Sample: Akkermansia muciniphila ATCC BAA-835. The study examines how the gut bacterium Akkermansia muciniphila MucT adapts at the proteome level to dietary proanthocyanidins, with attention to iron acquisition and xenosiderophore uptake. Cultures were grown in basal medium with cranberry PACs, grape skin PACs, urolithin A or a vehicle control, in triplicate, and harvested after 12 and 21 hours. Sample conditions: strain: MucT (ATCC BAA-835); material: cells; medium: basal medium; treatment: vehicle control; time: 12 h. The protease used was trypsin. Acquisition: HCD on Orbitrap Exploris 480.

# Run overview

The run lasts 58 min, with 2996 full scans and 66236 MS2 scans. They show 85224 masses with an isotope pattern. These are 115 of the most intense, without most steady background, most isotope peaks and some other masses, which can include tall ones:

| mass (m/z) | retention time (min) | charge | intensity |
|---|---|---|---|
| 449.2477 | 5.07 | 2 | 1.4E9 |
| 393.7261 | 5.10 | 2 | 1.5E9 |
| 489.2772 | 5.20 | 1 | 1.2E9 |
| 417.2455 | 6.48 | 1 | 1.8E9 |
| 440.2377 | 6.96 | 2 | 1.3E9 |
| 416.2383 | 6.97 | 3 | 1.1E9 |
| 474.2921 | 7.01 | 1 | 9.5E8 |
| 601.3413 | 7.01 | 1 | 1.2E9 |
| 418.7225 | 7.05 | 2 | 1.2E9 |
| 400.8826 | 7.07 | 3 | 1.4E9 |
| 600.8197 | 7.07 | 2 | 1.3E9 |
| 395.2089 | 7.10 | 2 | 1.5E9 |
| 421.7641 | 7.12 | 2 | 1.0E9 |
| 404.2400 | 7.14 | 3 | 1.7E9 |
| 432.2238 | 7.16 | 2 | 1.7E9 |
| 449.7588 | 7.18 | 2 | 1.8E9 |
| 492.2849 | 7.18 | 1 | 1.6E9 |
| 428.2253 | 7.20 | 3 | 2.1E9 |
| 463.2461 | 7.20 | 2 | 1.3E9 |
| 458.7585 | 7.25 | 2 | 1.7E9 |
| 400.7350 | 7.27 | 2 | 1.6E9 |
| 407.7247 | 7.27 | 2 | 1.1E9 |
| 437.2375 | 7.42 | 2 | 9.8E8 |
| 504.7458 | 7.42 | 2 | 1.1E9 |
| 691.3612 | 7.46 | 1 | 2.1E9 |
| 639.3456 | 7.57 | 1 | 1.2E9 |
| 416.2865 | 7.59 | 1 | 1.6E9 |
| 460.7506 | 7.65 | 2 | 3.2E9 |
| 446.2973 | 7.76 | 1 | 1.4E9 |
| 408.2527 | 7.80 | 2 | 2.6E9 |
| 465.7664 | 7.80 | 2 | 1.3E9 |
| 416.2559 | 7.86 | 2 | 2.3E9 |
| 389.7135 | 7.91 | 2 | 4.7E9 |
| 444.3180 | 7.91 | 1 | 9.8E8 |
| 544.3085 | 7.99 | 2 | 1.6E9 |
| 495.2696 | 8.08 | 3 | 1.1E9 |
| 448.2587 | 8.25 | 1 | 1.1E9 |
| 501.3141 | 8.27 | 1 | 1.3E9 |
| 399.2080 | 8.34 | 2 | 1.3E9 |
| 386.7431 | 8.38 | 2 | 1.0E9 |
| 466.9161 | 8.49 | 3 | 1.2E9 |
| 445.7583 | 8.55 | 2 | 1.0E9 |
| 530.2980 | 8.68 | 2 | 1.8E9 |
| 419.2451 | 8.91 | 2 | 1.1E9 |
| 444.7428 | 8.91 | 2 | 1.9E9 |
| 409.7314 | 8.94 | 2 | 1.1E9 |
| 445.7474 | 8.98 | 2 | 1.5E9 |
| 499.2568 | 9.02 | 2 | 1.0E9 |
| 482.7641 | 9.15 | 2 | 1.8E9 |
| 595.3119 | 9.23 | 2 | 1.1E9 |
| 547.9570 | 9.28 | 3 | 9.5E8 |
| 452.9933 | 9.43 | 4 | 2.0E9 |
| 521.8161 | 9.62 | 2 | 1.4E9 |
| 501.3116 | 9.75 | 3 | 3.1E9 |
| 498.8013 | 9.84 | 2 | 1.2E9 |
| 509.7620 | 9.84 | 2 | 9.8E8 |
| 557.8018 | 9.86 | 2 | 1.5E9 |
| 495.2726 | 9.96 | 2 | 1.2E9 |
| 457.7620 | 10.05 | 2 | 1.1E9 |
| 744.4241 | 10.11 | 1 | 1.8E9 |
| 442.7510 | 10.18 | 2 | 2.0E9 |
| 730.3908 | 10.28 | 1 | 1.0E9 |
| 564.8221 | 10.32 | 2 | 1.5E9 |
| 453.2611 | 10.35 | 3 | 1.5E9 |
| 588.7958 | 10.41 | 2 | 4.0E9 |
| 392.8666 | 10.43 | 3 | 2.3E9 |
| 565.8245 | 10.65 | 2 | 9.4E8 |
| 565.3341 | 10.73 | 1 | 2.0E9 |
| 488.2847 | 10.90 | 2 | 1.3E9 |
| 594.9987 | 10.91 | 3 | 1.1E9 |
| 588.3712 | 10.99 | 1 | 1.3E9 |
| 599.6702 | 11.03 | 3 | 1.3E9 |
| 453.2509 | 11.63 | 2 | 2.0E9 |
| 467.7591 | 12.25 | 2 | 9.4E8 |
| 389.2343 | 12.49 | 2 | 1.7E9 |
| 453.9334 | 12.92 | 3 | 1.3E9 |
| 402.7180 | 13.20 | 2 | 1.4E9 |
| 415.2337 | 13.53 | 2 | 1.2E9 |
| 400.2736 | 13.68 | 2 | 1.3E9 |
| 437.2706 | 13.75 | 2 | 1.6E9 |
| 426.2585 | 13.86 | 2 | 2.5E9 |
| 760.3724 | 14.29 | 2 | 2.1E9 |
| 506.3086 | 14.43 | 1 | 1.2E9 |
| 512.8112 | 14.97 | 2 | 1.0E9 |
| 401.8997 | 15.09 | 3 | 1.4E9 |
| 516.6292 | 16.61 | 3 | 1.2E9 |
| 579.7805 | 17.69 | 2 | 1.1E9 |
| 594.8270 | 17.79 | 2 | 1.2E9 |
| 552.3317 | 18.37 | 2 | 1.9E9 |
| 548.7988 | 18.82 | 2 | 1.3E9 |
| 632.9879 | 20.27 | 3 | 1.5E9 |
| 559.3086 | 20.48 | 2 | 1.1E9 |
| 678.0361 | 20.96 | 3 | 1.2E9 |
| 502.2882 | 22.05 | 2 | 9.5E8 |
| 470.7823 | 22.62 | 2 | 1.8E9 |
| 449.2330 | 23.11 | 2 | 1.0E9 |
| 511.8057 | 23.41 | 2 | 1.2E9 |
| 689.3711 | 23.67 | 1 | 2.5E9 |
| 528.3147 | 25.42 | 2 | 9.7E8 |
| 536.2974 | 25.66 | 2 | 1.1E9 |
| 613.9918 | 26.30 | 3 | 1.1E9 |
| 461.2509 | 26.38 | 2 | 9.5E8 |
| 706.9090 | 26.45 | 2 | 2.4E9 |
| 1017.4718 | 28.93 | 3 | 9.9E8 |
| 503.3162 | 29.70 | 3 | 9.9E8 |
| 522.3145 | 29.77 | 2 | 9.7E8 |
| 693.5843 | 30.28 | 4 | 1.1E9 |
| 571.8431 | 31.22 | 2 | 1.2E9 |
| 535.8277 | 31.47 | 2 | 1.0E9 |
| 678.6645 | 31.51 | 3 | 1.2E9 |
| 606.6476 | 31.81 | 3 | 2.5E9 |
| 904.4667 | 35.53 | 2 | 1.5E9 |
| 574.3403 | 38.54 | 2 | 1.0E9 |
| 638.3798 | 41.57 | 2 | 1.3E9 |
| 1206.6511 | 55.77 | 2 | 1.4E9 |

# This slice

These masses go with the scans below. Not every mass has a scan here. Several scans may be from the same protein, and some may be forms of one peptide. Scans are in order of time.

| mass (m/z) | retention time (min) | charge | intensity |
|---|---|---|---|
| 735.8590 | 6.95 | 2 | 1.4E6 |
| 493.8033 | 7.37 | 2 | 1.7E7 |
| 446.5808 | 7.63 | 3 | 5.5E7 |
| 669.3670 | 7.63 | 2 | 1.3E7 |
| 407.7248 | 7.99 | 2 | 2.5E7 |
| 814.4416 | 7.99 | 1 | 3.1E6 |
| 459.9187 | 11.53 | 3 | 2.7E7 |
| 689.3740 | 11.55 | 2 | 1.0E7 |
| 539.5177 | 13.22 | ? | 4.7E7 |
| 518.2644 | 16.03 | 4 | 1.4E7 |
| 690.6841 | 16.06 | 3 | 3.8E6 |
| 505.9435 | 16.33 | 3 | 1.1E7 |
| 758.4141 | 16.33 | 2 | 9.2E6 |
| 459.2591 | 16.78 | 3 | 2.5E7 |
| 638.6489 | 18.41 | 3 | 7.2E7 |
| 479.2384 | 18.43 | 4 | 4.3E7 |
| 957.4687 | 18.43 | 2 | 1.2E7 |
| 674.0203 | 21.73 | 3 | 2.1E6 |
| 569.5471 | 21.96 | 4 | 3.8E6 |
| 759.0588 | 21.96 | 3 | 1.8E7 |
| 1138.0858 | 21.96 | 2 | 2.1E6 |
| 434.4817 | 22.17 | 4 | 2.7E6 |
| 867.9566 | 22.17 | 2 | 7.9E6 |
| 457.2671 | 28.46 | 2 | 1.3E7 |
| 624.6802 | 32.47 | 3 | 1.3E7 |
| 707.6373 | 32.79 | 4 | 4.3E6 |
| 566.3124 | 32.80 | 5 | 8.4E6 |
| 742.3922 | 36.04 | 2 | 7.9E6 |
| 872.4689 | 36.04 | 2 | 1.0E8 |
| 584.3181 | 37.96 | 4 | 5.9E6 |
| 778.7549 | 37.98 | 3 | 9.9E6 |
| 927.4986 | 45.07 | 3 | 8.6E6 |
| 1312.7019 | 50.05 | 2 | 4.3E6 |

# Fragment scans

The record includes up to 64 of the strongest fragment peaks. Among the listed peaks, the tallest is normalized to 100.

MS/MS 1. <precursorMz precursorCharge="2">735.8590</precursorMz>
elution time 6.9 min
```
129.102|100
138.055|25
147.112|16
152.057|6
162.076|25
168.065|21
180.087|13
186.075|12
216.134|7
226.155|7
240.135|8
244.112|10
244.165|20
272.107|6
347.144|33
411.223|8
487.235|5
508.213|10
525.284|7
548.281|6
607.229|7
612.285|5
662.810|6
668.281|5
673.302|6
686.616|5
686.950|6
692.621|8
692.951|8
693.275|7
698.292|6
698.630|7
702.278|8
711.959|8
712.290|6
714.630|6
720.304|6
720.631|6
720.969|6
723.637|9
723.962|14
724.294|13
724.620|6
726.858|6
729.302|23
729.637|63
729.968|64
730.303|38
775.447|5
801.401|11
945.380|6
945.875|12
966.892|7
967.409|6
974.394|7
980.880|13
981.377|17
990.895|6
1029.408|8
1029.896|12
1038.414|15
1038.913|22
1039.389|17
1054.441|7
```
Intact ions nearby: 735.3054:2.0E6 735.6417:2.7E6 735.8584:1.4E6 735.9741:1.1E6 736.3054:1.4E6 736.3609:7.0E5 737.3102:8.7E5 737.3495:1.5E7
Peak annotations: 147.112 -> y1+ +K | 411.223 -> y3+ +YT | 548.281 -> y4+ +H | 775.447 -> y6+ +KV | 525.284 -> y8++ +HH | 612.285 -> b9++ | 662.810 -> b10++ +T | 129.102 -> y1-H2O+ | 726.858 -> precursor-H2O++
Candidates:
1) YEEHHKVHYTK (confidence 0.90)

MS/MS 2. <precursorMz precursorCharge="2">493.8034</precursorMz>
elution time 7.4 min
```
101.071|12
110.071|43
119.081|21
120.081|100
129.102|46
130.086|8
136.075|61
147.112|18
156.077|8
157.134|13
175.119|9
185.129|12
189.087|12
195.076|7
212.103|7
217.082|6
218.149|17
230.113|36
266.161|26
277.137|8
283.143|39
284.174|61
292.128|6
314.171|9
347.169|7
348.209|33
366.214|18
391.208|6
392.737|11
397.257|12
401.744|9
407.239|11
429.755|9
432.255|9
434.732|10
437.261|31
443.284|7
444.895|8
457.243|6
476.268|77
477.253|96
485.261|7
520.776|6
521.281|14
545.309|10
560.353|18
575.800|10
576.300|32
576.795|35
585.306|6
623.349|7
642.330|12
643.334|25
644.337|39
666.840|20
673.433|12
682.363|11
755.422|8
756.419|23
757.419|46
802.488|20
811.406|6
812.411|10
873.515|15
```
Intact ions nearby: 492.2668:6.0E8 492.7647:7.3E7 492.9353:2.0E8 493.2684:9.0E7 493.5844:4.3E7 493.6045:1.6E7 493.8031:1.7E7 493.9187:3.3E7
Peak annotations: 147.112 -> y1+ +K | 432.255 -> y3+ +ER | 560.353 -> y4+ +K | 673.433 -> y5+ +I | 802.488 -> y6+ +E | 401.744 -> y6++ | 873.515 -> y7+ +A | 437.261 -> y7++ | 185.129 -> b2+ +IA | 314.171 -> b3+ +E | 129.102 -> y1-H2O+ | 130.086 -> y1-NH3+ | 392.737 -> y6-H2O++ | 157.134 -> a2+
Candidates:
1) IAEIKERK (confidence 0.90)

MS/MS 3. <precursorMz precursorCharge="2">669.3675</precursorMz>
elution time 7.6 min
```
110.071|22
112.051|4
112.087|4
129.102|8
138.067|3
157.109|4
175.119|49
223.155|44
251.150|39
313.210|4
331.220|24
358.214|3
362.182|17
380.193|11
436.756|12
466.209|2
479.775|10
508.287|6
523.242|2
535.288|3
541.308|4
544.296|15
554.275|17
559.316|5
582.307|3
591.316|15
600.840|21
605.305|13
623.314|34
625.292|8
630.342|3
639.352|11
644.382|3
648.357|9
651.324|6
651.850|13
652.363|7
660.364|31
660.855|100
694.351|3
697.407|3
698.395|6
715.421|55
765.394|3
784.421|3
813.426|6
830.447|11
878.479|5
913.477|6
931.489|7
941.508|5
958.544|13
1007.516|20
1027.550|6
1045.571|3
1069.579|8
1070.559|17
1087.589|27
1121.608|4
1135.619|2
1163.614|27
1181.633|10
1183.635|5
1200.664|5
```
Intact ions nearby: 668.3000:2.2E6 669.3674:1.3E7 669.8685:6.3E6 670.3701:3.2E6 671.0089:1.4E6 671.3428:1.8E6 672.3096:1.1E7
Peak annotations: 175.119 -> y1+ +R | 331.220 -> y2+ +R | 644.382 -> y5+ +ALE | 715.421 -> y6+ +A | 358.214 -> y6++ | 830.447 -> y7+ +D | 958.544 -> y8+ +K | 479.775 -> y8++ | 1087.589 -> y9+ +E | 544.296 -> y9++ | 1200.664 -> y10+ +I | 600.840 -> y10++ | 251.150 -> b2+ +HI | 380.193 -> b3+ +E | 508.287 -> b4+ +K | 623.314 -> b5+ +D | 694.351 -> b6+ +A | 765.394 -> b7+ +A | 878.479 -> b8+ +L | 1007.516 -> b9+ +E | 1163.614 -> b10+ +R | 582.307 -> b10++ | 157.109 -> y1-H2O+ | 313.210 -> y2-H2O+ | 697.407 -> y6-H2O+ | 698.395 -> y6-NH3+ | 813.426 -> y7-NH3+ | 941.508 -> y8-NH3+ | 1069.579 -> y9-H2O+ | 1070.559 -> y9-NH3+ | 535.288 -> y9-H2O++ | 1183.635 -> y10-NH3+ | 362.182 -> b3-H2O+ | 605.305 -> b5-H2O+ | 223.155 -> a2+ | 1135.619 -> a10+ | 660.364 -> precursor-H2O++ | 660.855 -> precursor-NH3++ | 110.071 -> H immonium | 112.087 -> R-NH3 immonium
Candidates:
1) HIEKDAALERR (confidence 0.99)

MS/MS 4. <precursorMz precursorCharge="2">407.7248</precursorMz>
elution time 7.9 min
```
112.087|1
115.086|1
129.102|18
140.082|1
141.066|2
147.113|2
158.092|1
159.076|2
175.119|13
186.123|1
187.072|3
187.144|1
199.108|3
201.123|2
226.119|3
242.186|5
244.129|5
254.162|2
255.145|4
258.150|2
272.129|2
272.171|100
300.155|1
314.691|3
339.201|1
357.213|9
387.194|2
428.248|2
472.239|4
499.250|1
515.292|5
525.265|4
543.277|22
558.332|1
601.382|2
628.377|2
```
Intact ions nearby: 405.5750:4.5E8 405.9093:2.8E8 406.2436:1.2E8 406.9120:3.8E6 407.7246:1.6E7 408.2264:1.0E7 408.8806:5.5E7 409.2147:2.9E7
Peak annotations: 175.119 -> y1+ +R | 272.171 -> y2+ +P | 387.194 -> y3+ +D | 515.292 -> y4+ +K | 258.150 -> y4++ | 628.377 -> y5+ +I | 314.691 -> y5++ | 187.072 -> b2+ +AD | 300.155 -> b3+ +I | 428.248 -> b4+ +K | 543.277 -> b5+ +D | 158.092 -> y1-NH3+ | 254.162 -> y2-H2O+ | 255.145 -> y2-NH3+ | 525.265 -> b5-H2O+ | 159.076 -> a2+ | 242.186 -> int(IK) | 244.129 -> int(KD) | 357.213 -> int(DIK) | 472.239 -> int(DIKD) | 112.087 -> R-NH3 immonium
Candidates:
1) ADIKDPR (confidence 0.99)

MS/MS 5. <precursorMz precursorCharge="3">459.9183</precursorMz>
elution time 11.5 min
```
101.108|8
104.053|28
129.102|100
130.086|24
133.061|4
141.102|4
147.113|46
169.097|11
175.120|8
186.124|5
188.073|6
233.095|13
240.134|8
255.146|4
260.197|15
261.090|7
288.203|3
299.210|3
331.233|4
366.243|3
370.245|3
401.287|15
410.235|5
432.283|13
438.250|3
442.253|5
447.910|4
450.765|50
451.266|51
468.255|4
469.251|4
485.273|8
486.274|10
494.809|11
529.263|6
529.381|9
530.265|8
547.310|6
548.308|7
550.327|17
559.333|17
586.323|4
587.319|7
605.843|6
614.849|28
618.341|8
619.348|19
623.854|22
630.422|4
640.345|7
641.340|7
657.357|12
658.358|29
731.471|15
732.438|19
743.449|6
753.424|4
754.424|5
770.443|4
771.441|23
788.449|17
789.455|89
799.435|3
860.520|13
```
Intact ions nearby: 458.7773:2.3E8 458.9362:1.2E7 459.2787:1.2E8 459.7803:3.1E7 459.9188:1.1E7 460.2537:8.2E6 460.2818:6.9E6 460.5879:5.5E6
Peak annotations: 175.120 -> y1+ +R | 288.203 -> y2+ +L | 401.287 -> y3+ +L | 529.381 -> y4+ +K | 630.422 -> y5+ +T | 731.471 -> y6+ +T | 366.243 -> y6++ | 860.520 -> y7+ +E | 494.809 -> y8++ +K | 559.333 -> y9++ +E | 623.854 -> y10++ +E | 261.090 -> b2+ +ME | 550.327 -> y9-H2O++ | 614.849 -> y10-H2O++ | 233.095 -> a2+ | 101.108 -> K immonium | 104.053 -> M immonium
Candidates:
1) MEEKETTKLLR (confidence 0.99)

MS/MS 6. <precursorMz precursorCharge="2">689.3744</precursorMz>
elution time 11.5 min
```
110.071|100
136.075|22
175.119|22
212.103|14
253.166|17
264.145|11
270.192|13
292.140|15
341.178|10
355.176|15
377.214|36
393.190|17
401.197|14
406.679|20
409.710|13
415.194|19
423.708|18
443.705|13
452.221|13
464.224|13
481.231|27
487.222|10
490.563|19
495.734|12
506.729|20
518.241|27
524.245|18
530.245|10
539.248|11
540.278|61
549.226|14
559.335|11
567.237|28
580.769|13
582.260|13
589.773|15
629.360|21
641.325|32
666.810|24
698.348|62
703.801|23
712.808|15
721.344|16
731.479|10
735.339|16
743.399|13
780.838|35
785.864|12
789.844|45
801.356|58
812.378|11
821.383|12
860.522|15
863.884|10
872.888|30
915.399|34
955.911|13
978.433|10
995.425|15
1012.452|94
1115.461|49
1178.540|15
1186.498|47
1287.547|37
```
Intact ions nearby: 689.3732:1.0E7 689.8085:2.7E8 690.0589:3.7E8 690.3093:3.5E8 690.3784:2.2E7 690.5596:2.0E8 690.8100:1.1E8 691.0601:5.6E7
Same neutral mass as scan 5, in a different charge state and at about the same time. Shared peaks include that scan's y1+, y6+, y7+ and y9++.
Peak annotations: 175.119 -> y1+ +R | 731.479 -> y6+ | 860.522 -> y7+ +E | 559.335 -> y9++ +EK
Candidates:
1) MEEKETTKLLR (confidence 0.90)
Looks chimeric with: LRKCQNCGSSTPGHTACPNCGTYTTR [z=4] - 270.192 -> b2+ | 377.214 -> y3+ | 540.278 -> y4+ | 641.325 -> y5+ | 698.348 -> y6+ | 743.399 -> b6+ | 801.356 -> y7+ | 915.399 -> y8+ | 1012.452 -> y9+ | 1115.461 -> y10+ | 1178.540 -> b11+ | 1186.498 -> y11+ | 1287.547 -> y12+

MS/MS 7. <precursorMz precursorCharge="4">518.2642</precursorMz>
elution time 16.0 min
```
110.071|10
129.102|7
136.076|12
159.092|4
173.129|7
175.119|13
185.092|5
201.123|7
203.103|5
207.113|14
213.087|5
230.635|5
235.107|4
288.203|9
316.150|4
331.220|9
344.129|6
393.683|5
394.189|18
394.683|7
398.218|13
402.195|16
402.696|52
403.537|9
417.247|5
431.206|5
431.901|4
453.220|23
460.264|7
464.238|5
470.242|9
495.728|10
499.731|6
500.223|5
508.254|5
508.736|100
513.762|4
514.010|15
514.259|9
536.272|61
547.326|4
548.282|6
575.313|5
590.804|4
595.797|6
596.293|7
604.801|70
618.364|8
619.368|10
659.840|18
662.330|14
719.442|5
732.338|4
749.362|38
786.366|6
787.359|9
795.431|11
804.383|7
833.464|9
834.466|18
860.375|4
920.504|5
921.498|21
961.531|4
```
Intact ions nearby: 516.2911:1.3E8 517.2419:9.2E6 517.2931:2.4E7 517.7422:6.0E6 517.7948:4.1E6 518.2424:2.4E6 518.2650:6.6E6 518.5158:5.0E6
Peak annotations: 175.119 -> y1+ +R | 288.203 -> y2+ +I | 417.247 -> y3+ +E | 548.282 -> y4+ +M | 662.330 -> y5+ +N | 749.362 -> y6+ +S | 536.272 -> b9++ | 604.801 -> b10++ +H | 403.537 -> b10+++ | 470.242 -> b12+++ +IS | 508.254 -> b13+++ +N | 732.338 -> y6-NH3+ | 595.797 -> b10-H2O++ | 596.293 -> b10-NH3++ | 513.762 -> precursor-H2O++++ | 514.010 -> precursor-NH3++++ | 110.071 -> H immonium | 514.259 -> precursor-NH3++++ 13C
Candidates:
1) RVSQMTRPDHISNMEIR (confidence 0.99)

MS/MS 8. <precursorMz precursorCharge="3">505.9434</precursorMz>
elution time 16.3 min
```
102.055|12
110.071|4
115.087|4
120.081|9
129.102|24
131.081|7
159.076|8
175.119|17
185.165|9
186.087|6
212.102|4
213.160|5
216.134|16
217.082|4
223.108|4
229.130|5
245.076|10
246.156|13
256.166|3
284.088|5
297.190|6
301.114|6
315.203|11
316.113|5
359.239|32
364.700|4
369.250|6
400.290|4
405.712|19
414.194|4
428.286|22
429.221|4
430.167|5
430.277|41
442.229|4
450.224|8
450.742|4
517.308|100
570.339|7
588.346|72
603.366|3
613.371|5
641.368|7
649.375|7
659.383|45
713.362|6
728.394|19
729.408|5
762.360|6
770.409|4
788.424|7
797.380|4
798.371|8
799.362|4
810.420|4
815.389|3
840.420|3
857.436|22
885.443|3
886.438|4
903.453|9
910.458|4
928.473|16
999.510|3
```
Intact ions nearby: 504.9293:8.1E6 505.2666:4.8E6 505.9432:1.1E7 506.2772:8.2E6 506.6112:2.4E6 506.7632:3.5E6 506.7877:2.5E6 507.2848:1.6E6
Peak annotations: 175.119 -> y1+ +R | 246.156 -> y2+ +A | 359.239 -> y3+ +I | 430.277 -> y4+ +A | 517.308 -> y5+ +S | 588.346 -> y6+ +A | 659.383 -> y7+ +A | 788.424 -> y8+ +E | 903.453 -> y9+ +D | 216.134 -> b2+ +SK | 315.203 -> b3+ +V | 428.286 -> b4+ +I | 613.371 -> b6+ +GQ | 728.394 -> b7+ +D | 364.700 -> b7++ | 857.436 -> b8+ +E | 429.221 -> b8++ | 928.473 -> b9+ +A | 999.510 -> b10+ +A | 229.130 -> y2-NH3+ | 570.339 -> y6-H2O+ | 641.368 -> y7-H2O+ | 770.409 -> y8-H2O+ | 885.443 -> y9-H2O+ | 297.190 -> b3-H2O+ | 910.458 -> b9-H2O+ | 400.290 -> a4+ | 131.081 -> int(AS-CO) | 159.076 -> int(AS) | 185.165 -> int(VI-CO) | 186.087 -> int(GQ) | 213.160 -> int(VI) | 217.082 -> int(DE-CO) | 245.076 -> int(DE) | 256.166 -> int(AIA) | 301.114 -> int(GQD) | 316.113 -> int(DEA) | 102.055 -> E immonium
Candidates:
1) SKVIGQDEAASAIAR (confidence 0.98)

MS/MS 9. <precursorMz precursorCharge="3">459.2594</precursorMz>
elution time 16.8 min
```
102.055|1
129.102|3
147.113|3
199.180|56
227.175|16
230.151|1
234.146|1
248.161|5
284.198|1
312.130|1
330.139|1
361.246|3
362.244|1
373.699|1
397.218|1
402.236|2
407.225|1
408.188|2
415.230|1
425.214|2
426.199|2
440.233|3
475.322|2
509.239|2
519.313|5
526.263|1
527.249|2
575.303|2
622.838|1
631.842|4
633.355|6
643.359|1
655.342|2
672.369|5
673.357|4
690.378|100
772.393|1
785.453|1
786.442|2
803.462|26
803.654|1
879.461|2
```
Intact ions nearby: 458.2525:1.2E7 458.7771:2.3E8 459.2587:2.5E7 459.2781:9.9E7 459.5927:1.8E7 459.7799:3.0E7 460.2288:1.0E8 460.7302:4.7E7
Peak annotations: 147.113 -> y1+ +K | 234.146 -> y2+ +S | 362.244 -> y3+ +K | 475.322 -> y4+ +L | 575.303 -> y9++ | 631.842 -> y10++ +L | 227.175 -> b2+ +LL | 643.359 -> b5+ +RME | 772.393 -> b6+ +E | 129.102 -> y1-H2O+ | 622.838 -> y10-H2O++ | 199.180 -> a2+ | 102.055 -> E immonium
Candidates:
1) LLRMEEELKSK (confidence 0.99)
Looks chimeric with: LLGNGTLTK [z=2] - 248.161 -> y2+ | 284.198 -> b3+ | 361.246 -> y3+ | 519.313 -> y5+ | 633.355 -> y6+ | 690.378 -> y7+ | 803.462 -> y8+

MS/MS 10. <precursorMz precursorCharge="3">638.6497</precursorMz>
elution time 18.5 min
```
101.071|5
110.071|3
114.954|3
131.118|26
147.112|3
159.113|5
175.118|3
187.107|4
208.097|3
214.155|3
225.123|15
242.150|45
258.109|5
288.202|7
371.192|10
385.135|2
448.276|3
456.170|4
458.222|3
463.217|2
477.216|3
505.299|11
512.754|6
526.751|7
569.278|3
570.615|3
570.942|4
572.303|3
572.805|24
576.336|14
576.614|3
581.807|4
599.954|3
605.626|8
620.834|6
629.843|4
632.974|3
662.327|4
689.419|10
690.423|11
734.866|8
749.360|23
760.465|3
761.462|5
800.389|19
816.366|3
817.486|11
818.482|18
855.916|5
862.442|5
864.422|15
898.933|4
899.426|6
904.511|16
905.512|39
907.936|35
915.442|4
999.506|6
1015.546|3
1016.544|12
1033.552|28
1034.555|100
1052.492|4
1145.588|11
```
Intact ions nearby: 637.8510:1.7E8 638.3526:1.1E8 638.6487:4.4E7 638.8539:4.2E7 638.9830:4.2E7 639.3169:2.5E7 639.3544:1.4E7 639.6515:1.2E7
Compared with scan 7, the neutral mass is about 156.10 Da lighter. The peaks in common include scan 7's y1+, y2+, y5+ and y6+. Moved by the same mass, divided by the ion's charge: that scan's b9++ to 458.222 (b8++ here), b10++ to 526.751 (b9++ here).
Peak annotations: 175.118 -> y1+ +R | 288.202 -> y2+ +I | 662.327 -> y5+ +NME | 749.360 -> y6+ +S | 862.442 -> y7+ +I | 999.506 -> y8+ +H | 734.866 -> y12++ | 800.389 -> y13++ +M | 864.422 -> y14++ +Q | 576.614 -> y14+++ | 907.936 -> y15++ +S | 605.626 -> y15+++ | 187.107 -> b2+ +VS | 915.442 -> b8+ | 458.222 -> b8++ | 1052.492 -> b9+ +H | 526.751 -> b9++ | 855.916 -> y14-NH3++ | 898.933 -> y15-H2O++ | 899.426 -> y15-NH3++ | 159.113 -> a2+ | 632.974 -> precursor-NH3+++ | 101.071 -> Q immonium | 110.071 -> H immonium
Candidates:
1) VSQMTRPDHISNMEIR (confidence 0.99)
Looks chimeric with: LQESGALAGSTLK [z=2] - 147.112 -> y1+ | 242.150 -> b2+ | 371.192 -> b3+ | 448.276 -> y4+ | 505.299 -> y5+ | 576.336 -> y6+ | 689.419 -> y7+ | 904.511 -> y10+ | 1033.552 -> y11+

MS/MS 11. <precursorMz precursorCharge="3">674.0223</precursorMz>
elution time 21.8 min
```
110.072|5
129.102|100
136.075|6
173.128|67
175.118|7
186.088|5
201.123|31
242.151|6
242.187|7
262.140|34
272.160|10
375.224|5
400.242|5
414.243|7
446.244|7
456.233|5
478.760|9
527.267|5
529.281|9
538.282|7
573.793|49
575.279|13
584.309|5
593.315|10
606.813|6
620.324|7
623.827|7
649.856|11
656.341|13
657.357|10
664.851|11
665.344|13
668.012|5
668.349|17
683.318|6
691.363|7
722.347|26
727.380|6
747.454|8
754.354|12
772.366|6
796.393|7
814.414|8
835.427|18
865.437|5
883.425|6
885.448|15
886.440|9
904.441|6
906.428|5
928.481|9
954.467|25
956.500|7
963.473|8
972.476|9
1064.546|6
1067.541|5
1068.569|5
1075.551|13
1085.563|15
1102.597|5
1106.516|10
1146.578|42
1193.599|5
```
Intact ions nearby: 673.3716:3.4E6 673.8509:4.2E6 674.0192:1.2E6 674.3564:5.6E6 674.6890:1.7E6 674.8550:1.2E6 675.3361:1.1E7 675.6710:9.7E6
Peak annotations: 175.118 -> y1+ +R | 446.244 -> y4+ +EAA | 575.279 -> y5+ +E | 722.347 -> y6+ +F | 835.427 -> y7+ +L | 963.473 -> y8+ +Q | 1064.546 -> y9+ +T | 1193.599 -> y10+ +E | 414.243 -> b3+ +ERK | 529.281 -> b4+ +D | 657.357 -> b5+ +K | 956.500 -> b8+ +AVE | 478.760 -> b8++ | 593.315 -> b10++ +TQ | 649.856 -> b11++ +L | 584.309 -> b10-H2O++ | 668.012 -> precursor-H2O+++ | 668.349 -> precursor-NH3+++
Candidates:
1) ERKDKAVETQLFEEAAR (confidence 0.99)

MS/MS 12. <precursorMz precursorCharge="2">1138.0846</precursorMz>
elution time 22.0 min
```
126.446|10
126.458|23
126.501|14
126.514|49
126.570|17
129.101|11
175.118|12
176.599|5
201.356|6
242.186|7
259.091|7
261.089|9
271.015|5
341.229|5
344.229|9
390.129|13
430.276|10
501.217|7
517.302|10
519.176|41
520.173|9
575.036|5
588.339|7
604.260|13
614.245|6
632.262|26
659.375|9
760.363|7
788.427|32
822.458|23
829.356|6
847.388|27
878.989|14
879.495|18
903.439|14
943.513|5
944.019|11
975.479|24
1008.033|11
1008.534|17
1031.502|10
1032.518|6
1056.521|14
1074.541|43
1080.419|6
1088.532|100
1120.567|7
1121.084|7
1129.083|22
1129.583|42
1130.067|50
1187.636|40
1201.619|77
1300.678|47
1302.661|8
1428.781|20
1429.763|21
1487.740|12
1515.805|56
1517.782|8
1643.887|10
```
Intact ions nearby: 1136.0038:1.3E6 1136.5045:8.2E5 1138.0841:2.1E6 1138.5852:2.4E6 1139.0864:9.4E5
Against scan 8, this peptide measures about 759.35 Da heavier. Shared peaks include scan 8's y1+, y4+, y5+, y6+, y7+, y8+ and y9+. Moved by the same mass: that scan's b2+ to 975.479 (b8+ here), b3+ to 1074.541 (b9+ here), b4+ to 1187.636 (b10+ here), b7+ to 1487.740 (b13+ here).
Peak annotations: 175.118 -> y1+ +R | 430.276 -> y4+ +AIA | 517.302 -> y5+ +S | 588.339 -> y6+ +A | 659.375 -> y7+ +A | 788.427 -> y8+ +E | 903.439 -> y9+ +D | 1031.502 -> y10+ +Q | 1088.532 -> y11+ +G | 1201.619 -> y12+ +I | 1300.678 -> y13+ +V | 1428.781 -> y14+ +K | 1515.805 -> y15+ +S | 1643.887 -> y16+ +K | 822.458 -> y16++ | 878.989 -> y17++ +L | 943.513 -> y18++ +E | 1008.033 -> y19++ +E | 261.089 -> b2+ +ME | 390.129 -> b3+ +E | 519.176 -> b4+ +E | 632.262 -> b5+ +L | 760.363 -> b6+ +K | 847.388 -> b7+ +S | 975.479 -> b8+ +K | 1074.541 -> b9+ +V | 1187.636 -> b10+ +I | 1487.740 -> b13+ +GQD | 341.229 -> y3-H2O+ | 614.245 -> b5-H2O+ | 1056.521 -> b9-H2O+ | 604.260 -> a5+ | 1129.083 -> precursor-H2O++ | 1129.583 -> precursor-NH3++ | 242.186 -> int(LK) | 259.091 -> int(EE) | 344.229 -> int(KSK) | 501.217 -> int(EEEL) | 879.495 -> y17++ 13C | 944.019 -> y18++ 13C | 1008.534 -> y19++ 13C
Candidates:
1) MEEELKSKVIGQDEAASAIAR (confidence 0.99)

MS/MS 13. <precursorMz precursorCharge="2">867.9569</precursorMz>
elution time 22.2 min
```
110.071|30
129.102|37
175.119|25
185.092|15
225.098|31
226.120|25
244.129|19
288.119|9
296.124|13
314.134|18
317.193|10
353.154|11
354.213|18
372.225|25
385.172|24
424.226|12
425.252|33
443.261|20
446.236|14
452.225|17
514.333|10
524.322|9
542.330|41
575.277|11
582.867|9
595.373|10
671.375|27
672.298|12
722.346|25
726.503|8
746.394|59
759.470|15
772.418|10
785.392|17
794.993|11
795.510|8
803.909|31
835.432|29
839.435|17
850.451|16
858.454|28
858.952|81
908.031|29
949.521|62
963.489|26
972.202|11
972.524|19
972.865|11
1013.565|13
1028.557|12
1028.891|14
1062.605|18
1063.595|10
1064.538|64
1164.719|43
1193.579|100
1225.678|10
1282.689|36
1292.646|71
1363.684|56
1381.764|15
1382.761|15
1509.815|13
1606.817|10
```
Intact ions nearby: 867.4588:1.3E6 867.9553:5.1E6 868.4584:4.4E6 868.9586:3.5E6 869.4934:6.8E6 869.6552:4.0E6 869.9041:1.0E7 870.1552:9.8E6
Relative to scan 11, the neutral mass is about 285.15 Da lighter. Recurring here: that scan's y1+, y4+, y5+, y6+, y7+, y8+, y9+ and y10+. Shifted by that mass: scan 11's b4+ to 244.129 (b2+ here).
Peak annotations: 175.119 -> y1+ +R | 317.193 -> y3+ +AA | 446.236 -> y4+ +E | 575.277 -> y5+ +E | 722.346 -> y6+ +F | 835.432 -> y7+ +L | 963.489 -> y8+ +Q | 1064.538 -> y9+ +T | 1193.579 -> y10+ +E | 1292.646 -> y11+ +V | 1363.684 -> y12+ +A | 746.394 -> y13++ +K | 1606.817 -> y14+ +D | 803.909 -> y14++ | 244.129 -> b2+ +KD | 372.225 -> b3+ +K | 443.261 -> b4+ +A | 542.330 -> b5+ +V | 671.375 -> b6+ +E | 772.418 -> b7+ +T | 1013.565 -> b9+ +QL | 226.120 -> b2-H2O+ | 354.213 -> b3-H2O+ | 425.252 -> b4-H2O+ | 524.322 -> b5-H2O+ | 514.333 -> a5+ | 858.952 -> precursor-H2O++
Candidates:
1) KDKAVETQLFEEAAR (confidence 0.99)

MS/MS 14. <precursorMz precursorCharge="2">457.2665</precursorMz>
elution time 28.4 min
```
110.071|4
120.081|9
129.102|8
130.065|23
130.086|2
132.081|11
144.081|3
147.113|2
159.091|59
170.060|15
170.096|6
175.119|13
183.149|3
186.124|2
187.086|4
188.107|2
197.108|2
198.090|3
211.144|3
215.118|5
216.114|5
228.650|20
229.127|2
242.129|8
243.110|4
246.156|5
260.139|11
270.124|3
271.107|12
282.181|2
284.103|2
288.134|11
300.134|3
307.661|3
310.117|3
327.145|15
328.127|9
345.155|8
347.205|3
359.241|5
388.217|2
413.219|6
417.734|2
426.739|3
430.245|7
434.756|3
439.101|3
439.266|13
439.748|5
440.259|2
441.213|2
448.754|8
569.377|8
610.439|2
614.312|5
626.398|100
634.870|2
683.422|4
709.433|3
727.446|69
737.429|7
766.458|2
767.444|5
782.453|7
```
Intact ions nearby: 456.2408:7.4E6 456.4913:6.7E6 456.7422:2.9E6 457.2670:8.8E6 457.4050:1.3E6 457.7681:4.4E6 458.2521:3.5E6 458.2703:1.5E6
Peak annotations: 175.119 -> y1+ +R | 246.156 -> y2+ +A | 359.241 -> y3+ +L | 228.650 -> y4++ +P | 569.377 -> y5+ +I | 626.398 -> y6+ +G | 727.446 -> y7+ +T | 288.134 -> b2+ +WT | 345.155 -> b3+ +G | 229.127 -> y2-NH3+ | 439.266 -> y4-NH3+ | 709.433 -> y7-H2O+ | 270.124 -> b2-H2O+ | 327.145 -> b3-H2O+ | 260.139 -> a2+ | 448.754 -> precursor-NH3++ | 183.149 -> int(IP-CO) | 211.144 -> int(IP) | 282.181 -> int(PLA) | 159.091 -> W immonium
Candidates:
1) WTGIPLAR (confidence 0.99)

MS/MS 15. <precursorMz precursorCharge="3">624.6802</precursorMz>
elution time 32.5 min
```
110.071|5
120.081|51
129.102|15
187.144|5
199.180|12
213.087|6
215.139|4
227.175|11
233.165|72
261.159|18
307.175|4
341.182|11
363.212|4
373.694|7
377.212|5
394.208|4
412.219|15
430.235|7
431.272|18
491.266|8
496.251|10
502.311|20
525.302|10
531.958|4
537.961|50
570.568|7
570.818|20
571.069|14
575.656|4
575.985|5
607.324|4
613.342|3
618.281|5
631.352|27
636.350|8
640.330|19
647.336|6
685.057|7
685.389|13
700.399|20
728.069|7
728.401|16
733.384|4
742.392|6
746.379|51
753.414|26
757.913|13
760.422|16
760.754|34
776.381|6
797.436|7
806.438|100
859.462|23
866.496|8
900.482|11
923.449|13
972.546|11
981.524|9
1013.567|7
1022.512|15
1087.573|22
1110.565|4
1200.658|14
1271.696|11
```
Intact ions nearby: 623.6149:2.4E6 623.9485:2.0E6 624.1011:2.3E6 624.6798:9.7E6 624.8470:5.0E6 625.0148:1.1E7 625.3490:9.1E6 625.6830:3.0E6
Peak annotations: 431.272 -> y4+ | 502.311 -> y5+ +A | 631.352 -> y6+ +E | 746.379 -> y7+ +D | 373.694 -> y7++ | 859.462 -> y8+ +L | 430.235 -> y8++ | 972.546 -> y9+ +I | 1087.573 -> y10+ +D | 1200.658 -> y11+ +I | 1271.696 -> y12+ +A | 636.350 -> y12++ | 700.399 -> y13++ +K | 757.913 -> y14++ +D | 806.438 -> y15++ +P | 537.961 -> y15+++ | 575.656 -> y16+++ +L | 261.159 -> b2+ +FL | 900.482 -> b8+ | 1013.567 -> b9+ +I | 129.102 -> y1-H2O+ | 613.342 -> y6-H2O+ | 307.175 -> y6-H2O++ | 797.436 -> y15-H2O++ | 233.165 -> a2+ | 213.087 -> int(PD) | 341.182 -> int(PDK) | 412.219 -> int(PDKA) | 525.302 -> int(PDKAI) | 640.330 -> int(PDKAID) | 120.081 -> F immonium
Candidates:
1) FLPDKAIDILDEAGARK (confidence 0.99)
Looks chimeric with: LIVFEGIDGTGK [z=2] - 227.175 -> b2+ | 647.336 -> y7+ | 776.381 -> y8+ | 923.449 -> y9+ | 1022.512 -> y10+

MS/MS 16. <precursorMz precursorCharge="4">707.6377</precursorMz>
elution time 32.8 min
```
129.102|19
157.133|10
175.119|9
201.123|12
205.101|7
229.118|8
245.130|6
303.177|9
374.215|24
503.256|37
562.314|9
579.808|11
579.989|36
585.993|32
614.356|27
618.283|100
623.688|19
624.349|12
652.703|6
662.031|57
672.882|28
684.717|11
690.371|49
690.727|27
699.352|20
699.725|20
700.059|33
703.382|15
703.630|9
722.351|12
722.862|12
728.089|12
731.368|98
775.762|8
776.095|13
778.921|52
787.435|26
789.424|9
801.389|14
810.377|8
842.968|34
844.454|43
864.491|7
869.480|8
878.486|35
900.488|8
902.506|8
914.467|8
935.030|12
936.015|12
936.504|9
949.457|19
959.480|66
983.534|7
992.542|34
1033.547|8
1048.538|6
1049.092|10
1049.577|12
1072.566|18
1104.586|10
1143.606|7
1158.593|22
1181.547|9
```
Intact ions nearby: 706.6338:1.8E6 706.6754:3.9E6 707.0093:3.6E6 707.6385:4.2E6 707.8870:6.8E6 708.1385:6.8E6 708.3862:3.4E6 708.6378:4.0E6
Peak annotations: 175.119 -> y1+ +R | 303.177 -> y3+ +GA | 374.215 -> y4+ +A | 503.256 -> y5+ +E | 618.283 -> y6+ +D | 731.368 -> y7+ +L | 844.454 -> y8+ +I | 959.480 -> y9+ +D | 1072.566 -> y10+ +I | 1143.606 -> y11+ +A | 201.123 -> b2+ +LS | 672.882 -> b11++ | 778.921 -> b13++ +PD | 842.968 -> b14++ +K | 562.314 -> b14+++ | 878.486 -> b15++ +A | 585.993 -> b15+++ | 935.030 -> b16++ +I | 623.688 -> b16+++ | 992.542 -> b17++ +D | 662.031 -> b17+++ | 1049.092 -> b18++ +I | 699.725 -> b18+++ | 775.762 -> b20+++ +LD | 869.480 -> b15-H2O++ | 983.534 -> b17-H2O++ | 703.382 -> precursor-NH3++++ | 229.118 -> int(ID) | 700.059 -> b18+++ 13C | 703.630 -> precursor-NH3++++ 13C | 776.095 -> b20+++ 13C
Candidates:
1) LSHRYLTGRFLPDKAIDILDEAGAR (confidence 0.99)

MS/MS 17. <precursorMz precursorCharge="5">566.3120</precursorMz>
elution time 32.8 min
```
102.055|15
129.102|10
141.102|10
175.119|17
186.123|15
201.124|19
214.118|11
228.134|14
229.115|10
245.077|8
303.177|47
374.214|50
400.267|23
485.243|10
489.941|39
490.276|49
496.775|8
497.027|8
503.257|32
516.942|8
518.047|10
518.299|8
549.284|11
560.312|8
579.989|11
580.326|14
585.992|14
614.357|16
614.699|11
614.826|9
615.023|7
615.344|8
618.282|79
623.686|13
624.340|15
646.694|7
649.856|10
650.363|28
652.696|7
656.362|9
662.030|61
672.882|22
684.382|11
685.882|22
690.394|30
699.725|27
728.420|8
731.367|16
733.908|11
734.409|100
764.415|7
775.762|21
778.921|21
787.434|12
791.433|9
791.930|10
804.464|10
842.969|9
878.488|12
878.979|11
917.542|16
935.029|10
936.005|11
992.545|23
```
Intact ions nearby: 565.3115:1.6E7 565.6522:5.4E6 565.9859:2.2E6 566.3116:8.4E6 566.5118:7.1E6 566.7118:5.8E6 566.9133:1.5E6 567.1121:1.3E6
The same neutral mass as scan 16, in a different charge state and at about the same time. Shared peaks include that scan's b18+++, b20+++, y1+, y3+, y4+, y5+, y6+ and y7+.
Peak annotations: 175.119 -> y1+ +R | 303.177 -> y3+ +GA | 374.214 -> y4+ +A | 503.257 -> y5+ +E | 618.282 -> y6+ +D | 731.367 -> y7+ +L | 201.124 -> b2+ +LS | 672.882 -> b11++ | 778.921 -> b13++ +PD | 842.969 -> b14++ +K | 878.488 -> b15++ +A | 585.992 -> b15+++ | 935.029 -> b16++ +I | 623.686 -> b16+++ | 992.545 -> b17++ +D | 662.030 -> b17+++ | 699.725 -> b18+++ +I | 775.762 -> b20+++ +LD | 485.243 -> y5-H2O+ | 245.077 -> int(DE) | 102.055 -> E immonium
Candidates:
1) LSHRYLTGRFLPDKAIDILDEAGAR (confidence 0.99)

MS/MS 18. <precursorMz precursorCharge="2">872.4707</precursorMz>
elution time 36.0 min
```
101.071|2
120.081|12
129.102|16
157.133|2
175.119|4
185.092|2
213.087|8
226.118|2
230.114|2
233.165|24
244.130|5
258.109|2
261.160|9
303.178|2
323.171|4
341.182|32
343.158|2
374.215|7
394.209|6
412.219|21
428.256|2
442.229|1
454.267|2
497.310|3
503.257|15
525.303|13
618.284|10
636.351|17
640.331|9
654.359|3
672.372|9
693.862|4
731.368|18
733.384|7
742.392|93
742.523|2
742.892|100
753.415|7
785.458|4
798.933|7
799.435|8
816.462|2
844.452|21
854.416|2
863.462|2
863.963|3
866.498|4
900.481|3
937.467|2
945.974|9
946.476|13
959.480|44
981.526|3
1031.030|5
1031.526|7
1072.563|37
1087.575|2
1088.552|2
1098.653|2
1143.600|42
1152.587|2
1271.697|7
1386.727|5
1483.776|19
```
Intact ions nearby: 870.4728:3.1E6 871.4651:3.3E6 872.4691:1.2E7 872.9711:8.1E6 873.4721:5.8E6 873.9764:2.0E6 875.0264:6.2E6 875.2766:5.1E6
Against scan 15, this peptide measures about 128.09 Da lighter. The peaks in common include that scan's b2+ and b8+. Moved by the same mass: that scan's y4+ to 303.178 (y3+ here), y5+ to 374.215 (y4+ here), y6+ to 503.257 (y5+ here), y7+ to 618.284 (y6+ here), y8+ to 731.368 (y7+ here).
Peak annotations: 175.119 -> y1+ +R | 303.178 -> y3+ +GA | 374.215 -> y4+ +A | 503.257 -> y5+ +E | 618.284 -> y6+ +D | 731.368 -> y7+ +L | 844.452 -> y8+ +I | 959.480 -> y9+ +D | 1072.563 -> y10+ +I | 1143.600 -> y11+ +A | 1271.697 -> y12+ +K | 636.351 -> y12++ | 1386.727 -> y13+ +D | 693.862 -> y13++ | 1483.776 -> y14+ +P | 742.392 -> y14++ | 798.933 -> y15++ +L | 261.160 -> b2+ +FL | 672.372 -> b6+ | 785.458 -> b7+ +I | 900.481 -> b8+ +D | 733.384 -> y14-H2O++ | 654.359 -> b6-H2O+ | 442.229 -> b8-NH3++ | 233.165 -> a2+ | 863.462 -> precursor-H2O++ | 863.963 -> precursor-NH3++ | 185.092 -> int(PD-CO) | 213.087 -> int(PD) | 244.130 -> int(DK) | 258.109 -> int(EAG) | 341.182 -> int(PDK) | 412.219 -> int(PDKA) | 454.267 -> int(LPDK) | 525.303 -> int(PDKAI) | 640.331 -> int(PDKAID) | 120.081 -> F immonium | 742.892 -> y14++ 13C | 799.435 -> y15++ 13C
Candidates:
1) FLPDKAIDILDEAGAR (confidence 0.99)

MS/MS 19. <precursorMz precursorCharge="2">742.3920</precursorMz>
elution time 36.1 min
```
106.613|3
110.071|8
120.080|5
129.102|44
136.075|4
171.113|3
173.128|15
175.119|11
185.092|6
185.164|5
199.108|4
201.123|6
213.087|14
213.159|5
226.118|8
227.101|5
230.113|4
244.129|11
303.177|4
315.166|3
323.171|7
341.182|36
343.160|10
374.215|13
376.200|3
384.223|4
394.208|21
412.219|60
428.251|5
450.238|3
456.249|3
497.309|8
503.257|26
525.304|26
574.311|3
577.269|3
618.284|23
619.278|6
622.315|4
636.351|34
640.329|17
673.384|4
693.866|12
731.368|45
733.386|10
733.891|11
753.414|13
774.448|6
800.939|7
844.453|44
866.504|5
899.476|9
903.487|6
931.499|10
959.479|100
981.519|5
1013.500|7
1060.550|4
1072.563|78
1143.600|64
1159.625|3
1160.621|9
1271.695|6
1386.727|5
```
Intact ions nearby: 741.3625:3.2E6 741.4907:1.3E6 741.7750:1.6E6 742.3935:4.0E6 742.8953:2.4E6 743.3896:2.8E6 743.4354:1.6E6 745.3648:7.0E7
Against scan 18, this peptide measures about 260.16 Da lighter. The two peak together, so the shorter may have broken off the longer in the ion source. Shared peaks include scan 18's y8+, y9+, y10+, y11+, y12+, y12++, y13+ and y13++. Shifted by that mass: scan 18's b6+ to 412.219 (b4+ here), b7+ to 525.304 (b5+ here), b8+ to 640.329 (b6+ here).
Peak annotations: 175.119 -> y1+ +R | 303.177 -> y3+ +GA | 374.215 -> y4+ +A | 503.257 -> y5+ +E | 618.284 -> y6+ +D | 731.368 -> y7+ +L | 844.453 -> y8+ +I | 959.479 -> y9+ +D | 1072.563 -> y10+ +I | 1143.600 -> y11+ +A | 1271.695 -> y12+ +K | 636.351 -> y12++ | 1386.727 -> y13+ +D | 693.866 -> y13++ | 213.087 -> b2+ +PD | 341.182 -> b3+ +K | 412.219 -> b4+ +A | 525.304 -> b5+ +I | 640.329 -> b6+ +D | 753.414 -> b7+ +I | 866.504 -> b8+ +L | 981.519 -> b9+ +D | 323.171 -> b3-H2O+ | 394.208 -> b4-H2O+ | 622.315 -> b6-H2O+ | 185.092 -> a2+ | 384.223 -> a4+ | 497.309 -> a5+ | 733.386 -> precursor-H2O++ | 244.129 -> int(DK) | 315.166 -> int(DKA) | 428.251 -> int(DKAI) | 733.891 -> precursor-H2O++ 13C
Candidates:
1) PDKAIDILDEAGAR (confidence 0.99)

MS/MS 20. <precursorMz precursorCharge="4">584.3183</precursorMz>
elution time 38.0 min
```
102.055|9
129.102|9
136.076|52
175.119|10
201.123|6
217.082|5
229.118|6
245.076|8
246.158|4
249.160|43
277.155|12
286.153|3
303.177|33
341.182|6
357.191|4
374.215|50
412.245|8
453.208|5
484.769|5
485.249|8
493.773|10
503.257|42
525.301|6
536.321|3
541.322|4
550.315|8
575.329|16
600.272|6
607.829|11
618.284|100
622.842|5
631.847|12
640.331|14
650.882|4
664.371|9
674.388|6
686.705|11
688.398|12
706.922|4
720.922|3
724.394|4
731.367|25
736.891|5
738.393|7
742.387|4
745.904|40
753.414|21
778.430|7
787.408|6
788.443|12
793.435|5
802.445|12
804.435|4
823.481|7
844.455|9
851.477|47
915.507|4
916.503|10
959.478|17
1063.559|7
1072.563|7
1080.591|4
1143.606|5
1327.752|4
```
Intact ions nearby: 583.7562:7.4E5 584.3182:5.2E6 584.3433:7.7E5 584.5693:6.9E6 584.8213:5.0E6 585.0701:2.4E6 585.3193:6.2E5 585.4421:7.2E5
Relative to scan 16, this peptide measures about 493.28 Da lighter. Recurring here: scan 16's y4+, y5+, y6+, y7+, y8+, y9+, y10+ and y11+. Shifted by that mass, divided by the ion's charge: scan 16's b15++ to 631.847 (b11++ here), b17++ to 745.904 (b13++ here), b18++ to 802.445 (b14++ here).
Peak annotations: 175.119 -> y1+ +R | 246.158 -> y2+ +A | 303.177 -> y3+ +G | 374.215 -> y4+ +A | 503.257 -> y5+ +E | 618.284 -> y6+ +D | 731.367 -> y7+ +L | 844.455 -> y8+ +I | 959.478 -> y9+ +D | 1072.563 -> y10+ +I | 1143.606 -> y11+ +A | 742.387 -> y14++ +PDK | 686.705 -> y19+++ | 724.394 -> y20+++ +L | 277.155 -> b2+ +YL | 738.393 -> b6+ | 851.477 -> b7+ +L | 1063.559 -> b9+ +PD | 631.847 -> b11++ +KA | 745.904 -> b13++ +ID | 802.445 -> b14++ +I | 916.503 -> b16++ +LD | 286.153 -> y3-NH3+ | 357.191 -> y4-NH3+ | 485.249 -> y5-H2O+ | 600.272 -> y6-H2O+ | 622.842 -> b11-H2O++ | 736.891 -> b13-H2O++ | 793.435 -> b14-H2O++ | 249.160 -> a2+ | 823.481 -> a7+ | 201.123 -> int(ID-CO) | 217.082 -> int(DE-CO) | 229.118 -> int(ID) | 245.076 -> int(DE) | 341.182 -> int(PDK) | 525.301 -> int(PDKAI) | 640.331 -> int(PDKAID) | 102.055 -> E immonium | 136.076 -> Y immonium
Candidates:
1) YLTGRFLPDKAIDILDEAGAR (confidence 0.99)

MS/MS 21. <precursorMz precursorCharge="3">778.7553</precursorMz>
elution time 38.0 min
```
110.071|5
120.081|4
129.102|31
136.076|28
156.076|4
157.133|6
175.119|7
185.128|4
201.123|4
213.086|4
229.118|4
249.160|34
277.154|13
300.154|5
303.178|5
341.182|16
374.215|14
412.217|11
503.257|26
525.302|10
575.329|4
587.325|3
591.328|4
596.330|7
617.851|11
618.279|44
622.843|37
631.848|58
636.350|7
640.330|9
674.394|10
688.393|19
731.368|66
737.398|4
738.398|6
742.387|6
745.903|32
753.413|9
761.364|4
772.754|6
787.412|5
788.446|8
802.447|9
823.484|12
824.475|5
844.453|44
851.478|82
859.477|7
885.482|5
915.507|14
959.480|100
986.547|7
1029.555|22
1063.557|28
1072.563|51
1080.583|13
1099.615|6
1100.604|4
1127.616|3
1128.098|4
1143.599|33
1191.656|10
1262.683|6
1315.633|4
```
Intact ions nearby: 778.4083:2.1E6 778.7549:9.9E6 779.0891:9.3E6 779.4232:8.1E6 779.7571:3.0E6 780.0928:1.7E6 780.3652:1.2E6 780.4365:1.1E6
Same neutral mass as scan 20, at another charge and at about the same time. Recurring here: that scan's y5+, y6+, y7+, y8+, y9+, y10+, y11+ and y14++.
Peak annotations: 175.119 -> y1+ +R | 303.178 -> y3+ +GA | 374.215 -> y4+ +A | 503.257 -> y5+ +E | 618.279 -> y6+ +D | 731.368 -> y7+ +L | 844.453 -> y8+ +I | 959.480 -> y9+ +D | 1072.563 -> y10+ +I | 1143.599 -> y11+ +A | 636.350 -> y12++ +K | 742.387 -> y14++ +PD | 1029.555 -> y19++ | 277.154 -> b2+ +YL | 591.328 -> b5+ +TGR | 738.398 -> b6+ +F | 851.478 -> b7+ +L | 1063.557 -> b9+ +PD | 1191.656 -> b10+ +K | 596.330 -> b10++ | 1262.683 -> b11+ +A | 631.848 -> b11++ | 688.393 -> b12++ +I | 745.903 -> b13++ +D | 802.447 -> b14++ +I | 587.325 -> b10-H2O++ | 622.843 -> b11-H2O++ | 249.160 -> a2+ | 823.484 -> a7+ | 772.754 -> precursor-H2O+++ | 157.133 -> int(AI-CO) | 185.128 -> int(AI) | 201.123 -> int(ID-CO) | 213.086 -> int(PD) | 229.118 -> int(ID) | 300.154 -> int(AID) | 341.182 -> int(PDK) | 412.217 -> int(PDKA) | 525.302 -> int(PDKAI) | 640.330 -> int(PDKAID) | 120.081 -> F immonium | 136.076 -> Y immonium
Candidates:
1) YLTGRFLPDKAIDILDEAGAR (confidence 0.99)

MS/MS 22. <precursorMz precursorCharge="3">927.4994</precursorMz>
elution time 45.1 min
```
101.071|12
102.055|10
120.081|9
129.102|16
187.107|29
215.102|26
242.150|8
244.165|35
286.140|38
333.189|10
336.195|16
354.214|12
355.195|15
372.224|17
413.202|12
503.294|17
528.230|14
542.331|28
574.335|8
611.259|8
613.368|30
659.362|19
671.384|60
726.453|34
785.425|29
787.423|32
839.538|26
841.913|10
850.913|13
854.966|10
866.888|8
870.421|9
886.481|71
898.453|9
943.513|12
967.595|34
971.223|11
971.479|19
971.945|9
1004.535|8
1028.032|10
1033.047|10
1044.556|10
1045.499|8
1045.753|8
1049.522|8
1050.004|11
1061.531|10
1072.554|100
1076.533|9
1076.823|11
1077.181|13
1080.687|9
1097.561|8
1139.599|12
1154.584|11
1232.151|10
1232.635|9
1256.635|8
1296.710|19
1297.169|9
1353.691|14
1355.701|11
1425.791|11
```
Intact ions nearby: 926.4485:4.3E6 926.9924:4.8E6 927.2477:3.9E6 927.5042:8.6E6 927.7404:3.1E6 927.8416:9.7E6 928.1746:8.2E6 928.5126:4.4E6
Peak annotations: 244.165 -> y2+ +PK | 372.224 -> y3+ +Q | 542.331 -> y5+ +GI | 613.368 -> y6+ +A | 726.453 -> y7+ +L | 839.538 -> y8+ +I | 967.595 -> y9+ +Q | 1080.687 -> y10+ +I | 1425.791 -> y13+ +EDT | 854.966 -> y16++ +PSV | 659.362 -> b5+ | 787.423 -> b6+ +Q | 886.481 -> b7+ +V | 943.513 -> b8+ +G | 1072.554 -> b9+ +E | 1256.635 -> b11+ +PS | 1355.701 -> b12+ +V | 850.913 -> b15++ +EDT | 971.479 -> b17++ +IQ | 1028.032 -> b18++ +I | 129.102 -> y1-H2O+ | 354.214 -> y3-H2O+ | 355.195 -> y3-NH3+ | 841.913 -> b15-H2O++ | 898.453 -> b16-H2O++ | 1139.599 -> b21-H2O++ | 1044.556 -> a9+ | 187.107 -> int(SV) | 242.150 -> int(IQ) | 413.202 -> int(EPSV) | 528.230 -> int(PSVED) | 101.071 -> Q immonium | 102.055 -> E immonium | 120.081 -> F immonium
Candidates:
1) RFQQVQVGEPSVEDTIQILAGIQPK (confidence 0.90)
Looks chimeric with: DVALGPEQFVLHRVPGLFSVDGQENLTNPAGLTGR [z=4] - 215.102 -> b2+ | 286.140 -> b3+ | 333.189 -> y3+ | 503.294 -> y5+ | 574.335 -> y6+ | 671.384 -> y7+ | 785.425 -> y8+

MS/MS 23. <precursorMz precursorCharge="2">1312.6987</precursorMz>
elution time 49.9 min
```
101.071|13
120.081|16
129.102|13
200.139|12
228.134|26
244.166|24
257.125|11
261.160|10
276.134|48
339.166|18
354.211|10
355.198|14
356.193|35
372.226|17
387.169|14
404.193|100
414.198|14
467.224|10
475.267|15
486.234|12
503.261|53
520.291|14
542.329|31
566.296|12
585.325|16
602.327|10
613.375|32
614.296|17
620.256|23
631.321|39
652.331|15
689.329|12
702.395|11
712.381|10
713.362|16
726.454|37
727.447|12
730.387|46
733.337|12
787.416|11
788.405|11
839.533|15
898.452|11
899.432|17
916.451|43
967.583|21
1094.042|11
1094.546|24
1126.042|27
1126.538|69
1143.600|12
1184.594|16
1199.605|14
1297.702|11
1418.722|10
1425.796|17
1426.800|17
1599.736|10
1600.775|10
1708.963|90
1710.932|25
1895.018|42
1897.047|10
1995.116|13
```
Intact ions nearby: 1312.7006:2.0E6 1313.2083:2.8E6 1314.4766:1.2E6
Compared with scan 22, the neutral mass is about 156.09 Da lighter. Shared peaks include scan 22's y2+, y3+, y5+, y6+, y7+, y8+, y9+ and y13+. Shifted by that mass: scan 22's b5+ to 503.261 (b4+ here), b6+ to 631.321 (b5+ here), b7+ to 730.387 (b6+ here), b8+ to 787.416 (b7+ here), b9+ to 916.451 (b8+ here).
Peak annotations: 244.166 -> y2+ +PK | 372.226 -> y3+ +Q | 542.329 -> y5+ +GI | 613.375 -> y6+ +A | 726.454 -> y7+ +L | 839.533 -> y8+ +I | 967.583 -> y9+ +Q | 1425.796 -> y13+ | 1708.963 -> y16+ +PSV | 1895.018 -> y18+ +GE | 276.134 -> b2+ +FQ | 404.193 -> b3+ +Q | 503.261 -> b4+ +V | 631.321 -> b5+ +Q | 730.387 -> b6+ +V | 787.416 -> b7+ +G | 916.451 -> b8+ +E | 1199.605 -> b11+ +PSV | 129.102 -> y1-H2O+ | 354.211 -> y3-H2O+ | 355.198 -> y3-NH3+ | 387.169 -> b3-NH3+ | 486.234 -> b4-NH3+ | 614.296 -> b5-NH3+ | 712.381 -> b6-H2O+ | 713.362 -> b6-NH3+ | 898.452 -> b8-H2O+ | 899.432 -> b8-NH3+ | 475.267 -> a4+ | 702.395 -> a6+ | 200.139 -> int(QV-CO) | 228.134 -> int(QV) | 257.125 -> int(QQ) | 356.193 -> int(QQV) | 414.198 -> int(QVGE) | 101.071 -> Q immonium | 120.081 -> F immonium | 1426.800 -> y13+ 13C
Candidates:
1) FQQVQVGEPSVEDTIQILAGIQPK (confidence 0.99)

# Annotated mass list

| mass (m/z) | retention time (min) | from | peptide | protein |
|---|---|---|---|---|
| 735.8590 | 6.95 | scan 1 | YEEHHKVHYTK | ATPase AAA-2 domain protein (B2ULB6) |
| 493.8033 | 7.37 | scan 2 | IAEIKERK | ATPase AAA-2 domain protein (B2ULB6) |
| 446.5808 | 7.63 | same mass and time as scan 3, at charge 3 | HIEKDAALERR | ATPase AAA-2 domain protein (B2ULB6) |
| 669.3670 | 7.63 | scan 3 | HIEKDAALERR | ATPase AAA-2 domain protein (B2ULB6) |
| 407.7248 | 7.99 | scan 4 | ADIKDPR | ATPase AAA-2 domain protein (B2ULB6) |
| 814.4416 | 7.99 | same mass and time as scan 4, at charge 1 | ADIKDPR | ATPase AAA-2 domain protein (B2ULB6) |
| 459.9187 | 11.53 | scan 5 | MEEKETTKLLR | ATPase AAA-2 domain protein (B2ULB6) |
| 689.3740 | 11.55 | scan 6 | MEEKETTKLLR | ATPase AAA-2 domain protein (B2ULB6) |
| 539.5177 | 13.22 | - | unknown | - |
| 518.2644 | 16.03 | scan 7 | RVSQMTRPDHISNMEIR | ATPase AAA-2 domain protein (B2ULB6) |
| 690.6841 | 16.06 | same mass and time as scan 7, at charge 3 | RVSQMTRPDHISNMEIR | ATPase AAA-2 domain protein (B2ULB6) |
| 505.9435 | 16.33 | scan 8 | SKVIGQDEAASAIAR | ATPase AAA-2 domain protein (B2ULB6) |
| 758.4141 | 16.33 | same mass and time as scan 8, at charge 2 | SKVIGQDEAASAIAR | ATPase AAA-2 domain protein (B2ULB6) |
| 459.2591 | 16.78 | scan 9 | LLRMEEELKSK | ATPase AAA-2 domain protein (B2ULB6) |
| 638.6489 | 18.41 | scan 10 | VSQMTRPDHISNMEIR | ATPase AAA-2 domain protein (B2ULB6) |
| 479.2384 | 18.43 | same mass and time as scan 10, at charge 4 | VSQMTRPDHISNMEIR | ATPase AAA-2 domain protein (B2ULB6) |
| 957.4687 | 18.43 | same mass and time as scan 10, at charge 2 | VSQMTRPDHISNMEIR | ATPase AAA-2 domain protein (B2ULB6) |
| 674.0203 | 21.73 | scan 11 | ERKDKAVETQLFEEAAR | ATPase AAA-2 domain protein (B2ULB6) |
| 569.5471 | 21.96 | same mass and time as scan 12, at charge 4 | MEEELKSKVIGQDEAASAIAR | ATPase AAA-2 domain protein (B2ULB6) |
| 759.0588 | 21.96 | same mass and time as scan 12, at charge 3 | MEEELKSKVIGQDEAASAIAR | ATPase AAA-2 domain protein (B2ULB6) |
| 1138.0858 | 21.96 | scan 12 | MEEELKSKVIGQDEAASAIAR | ATPase AAA-2 domain protein (B2ULB6) |
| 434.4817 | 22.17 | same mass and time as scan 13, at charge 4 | KDKAVETQLFEEAAR | ATPase AAA-2 domain protein (B2ULB6) |
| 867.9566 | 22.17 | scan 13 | KDKAVETQLFEEAAR | ATPase AAA-2 domain protein (B2ULB6) |
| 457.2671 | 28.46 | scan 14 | WTGIPLAR | ATPase AAA-2 domain protein (B2ULB6) |
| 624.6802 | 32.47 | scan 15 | FLPDKAIDILDEAGARK | ATPase AAA-2 domain protein (B2ULB6) |
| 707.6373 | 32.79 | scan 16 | LSHRYLTGRFLPDKAIDILDEAGAR | ATPase AAA-2 domain protein (B2ULB6) |
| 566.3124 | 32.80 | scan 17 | LSHRYLTGRFLPDKAIDILDEAGAR | ATPase AAA-2 domain protein (B2ULB6) |
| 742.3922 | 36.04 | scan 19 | PDKAIDILDEAGAR | ATPase AAA-2 domain protein (B2ULB6) |
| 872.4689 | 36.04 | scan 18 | FLPDKAIDILDEAGAR | ATPase AAA-2 domain protein (B2ULB6) |
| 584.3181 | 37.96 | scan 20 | YLTGRFLPDKAIDILDEAGAR | ATPase AAA-2 domain protein (B2ULB6) |
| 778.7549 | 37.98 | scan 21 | YLTGRFLPDKAIDILDEAGAR | ATPase AAA-2 domain protein (B2ULB6) |
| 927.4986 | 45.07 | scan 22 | RFQQVQVGEPSVEDTIQILAGIQPK | ATPase AAA-2 domain protein (B2ULB6) |
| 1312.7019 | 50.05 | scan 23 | FQQVQVGEPSVEDTIQILAGIQPK | ATPase AAA-2 domain protein (B2ULB6) |

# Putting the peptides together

- Scans 1, 2, 3, 4, 5, 6, 7, 8, 9, 10, 11, 12, 13, 14, 15, 16, 17, 18, 19, 20, 21, 22 and 23: 20 peptides of ATPase AAA-2 domain protein (Amuc_0059, B2ULB6). These scans cover residues 352-397, 406-470, 512-551 and 558-564 of its 860 residues.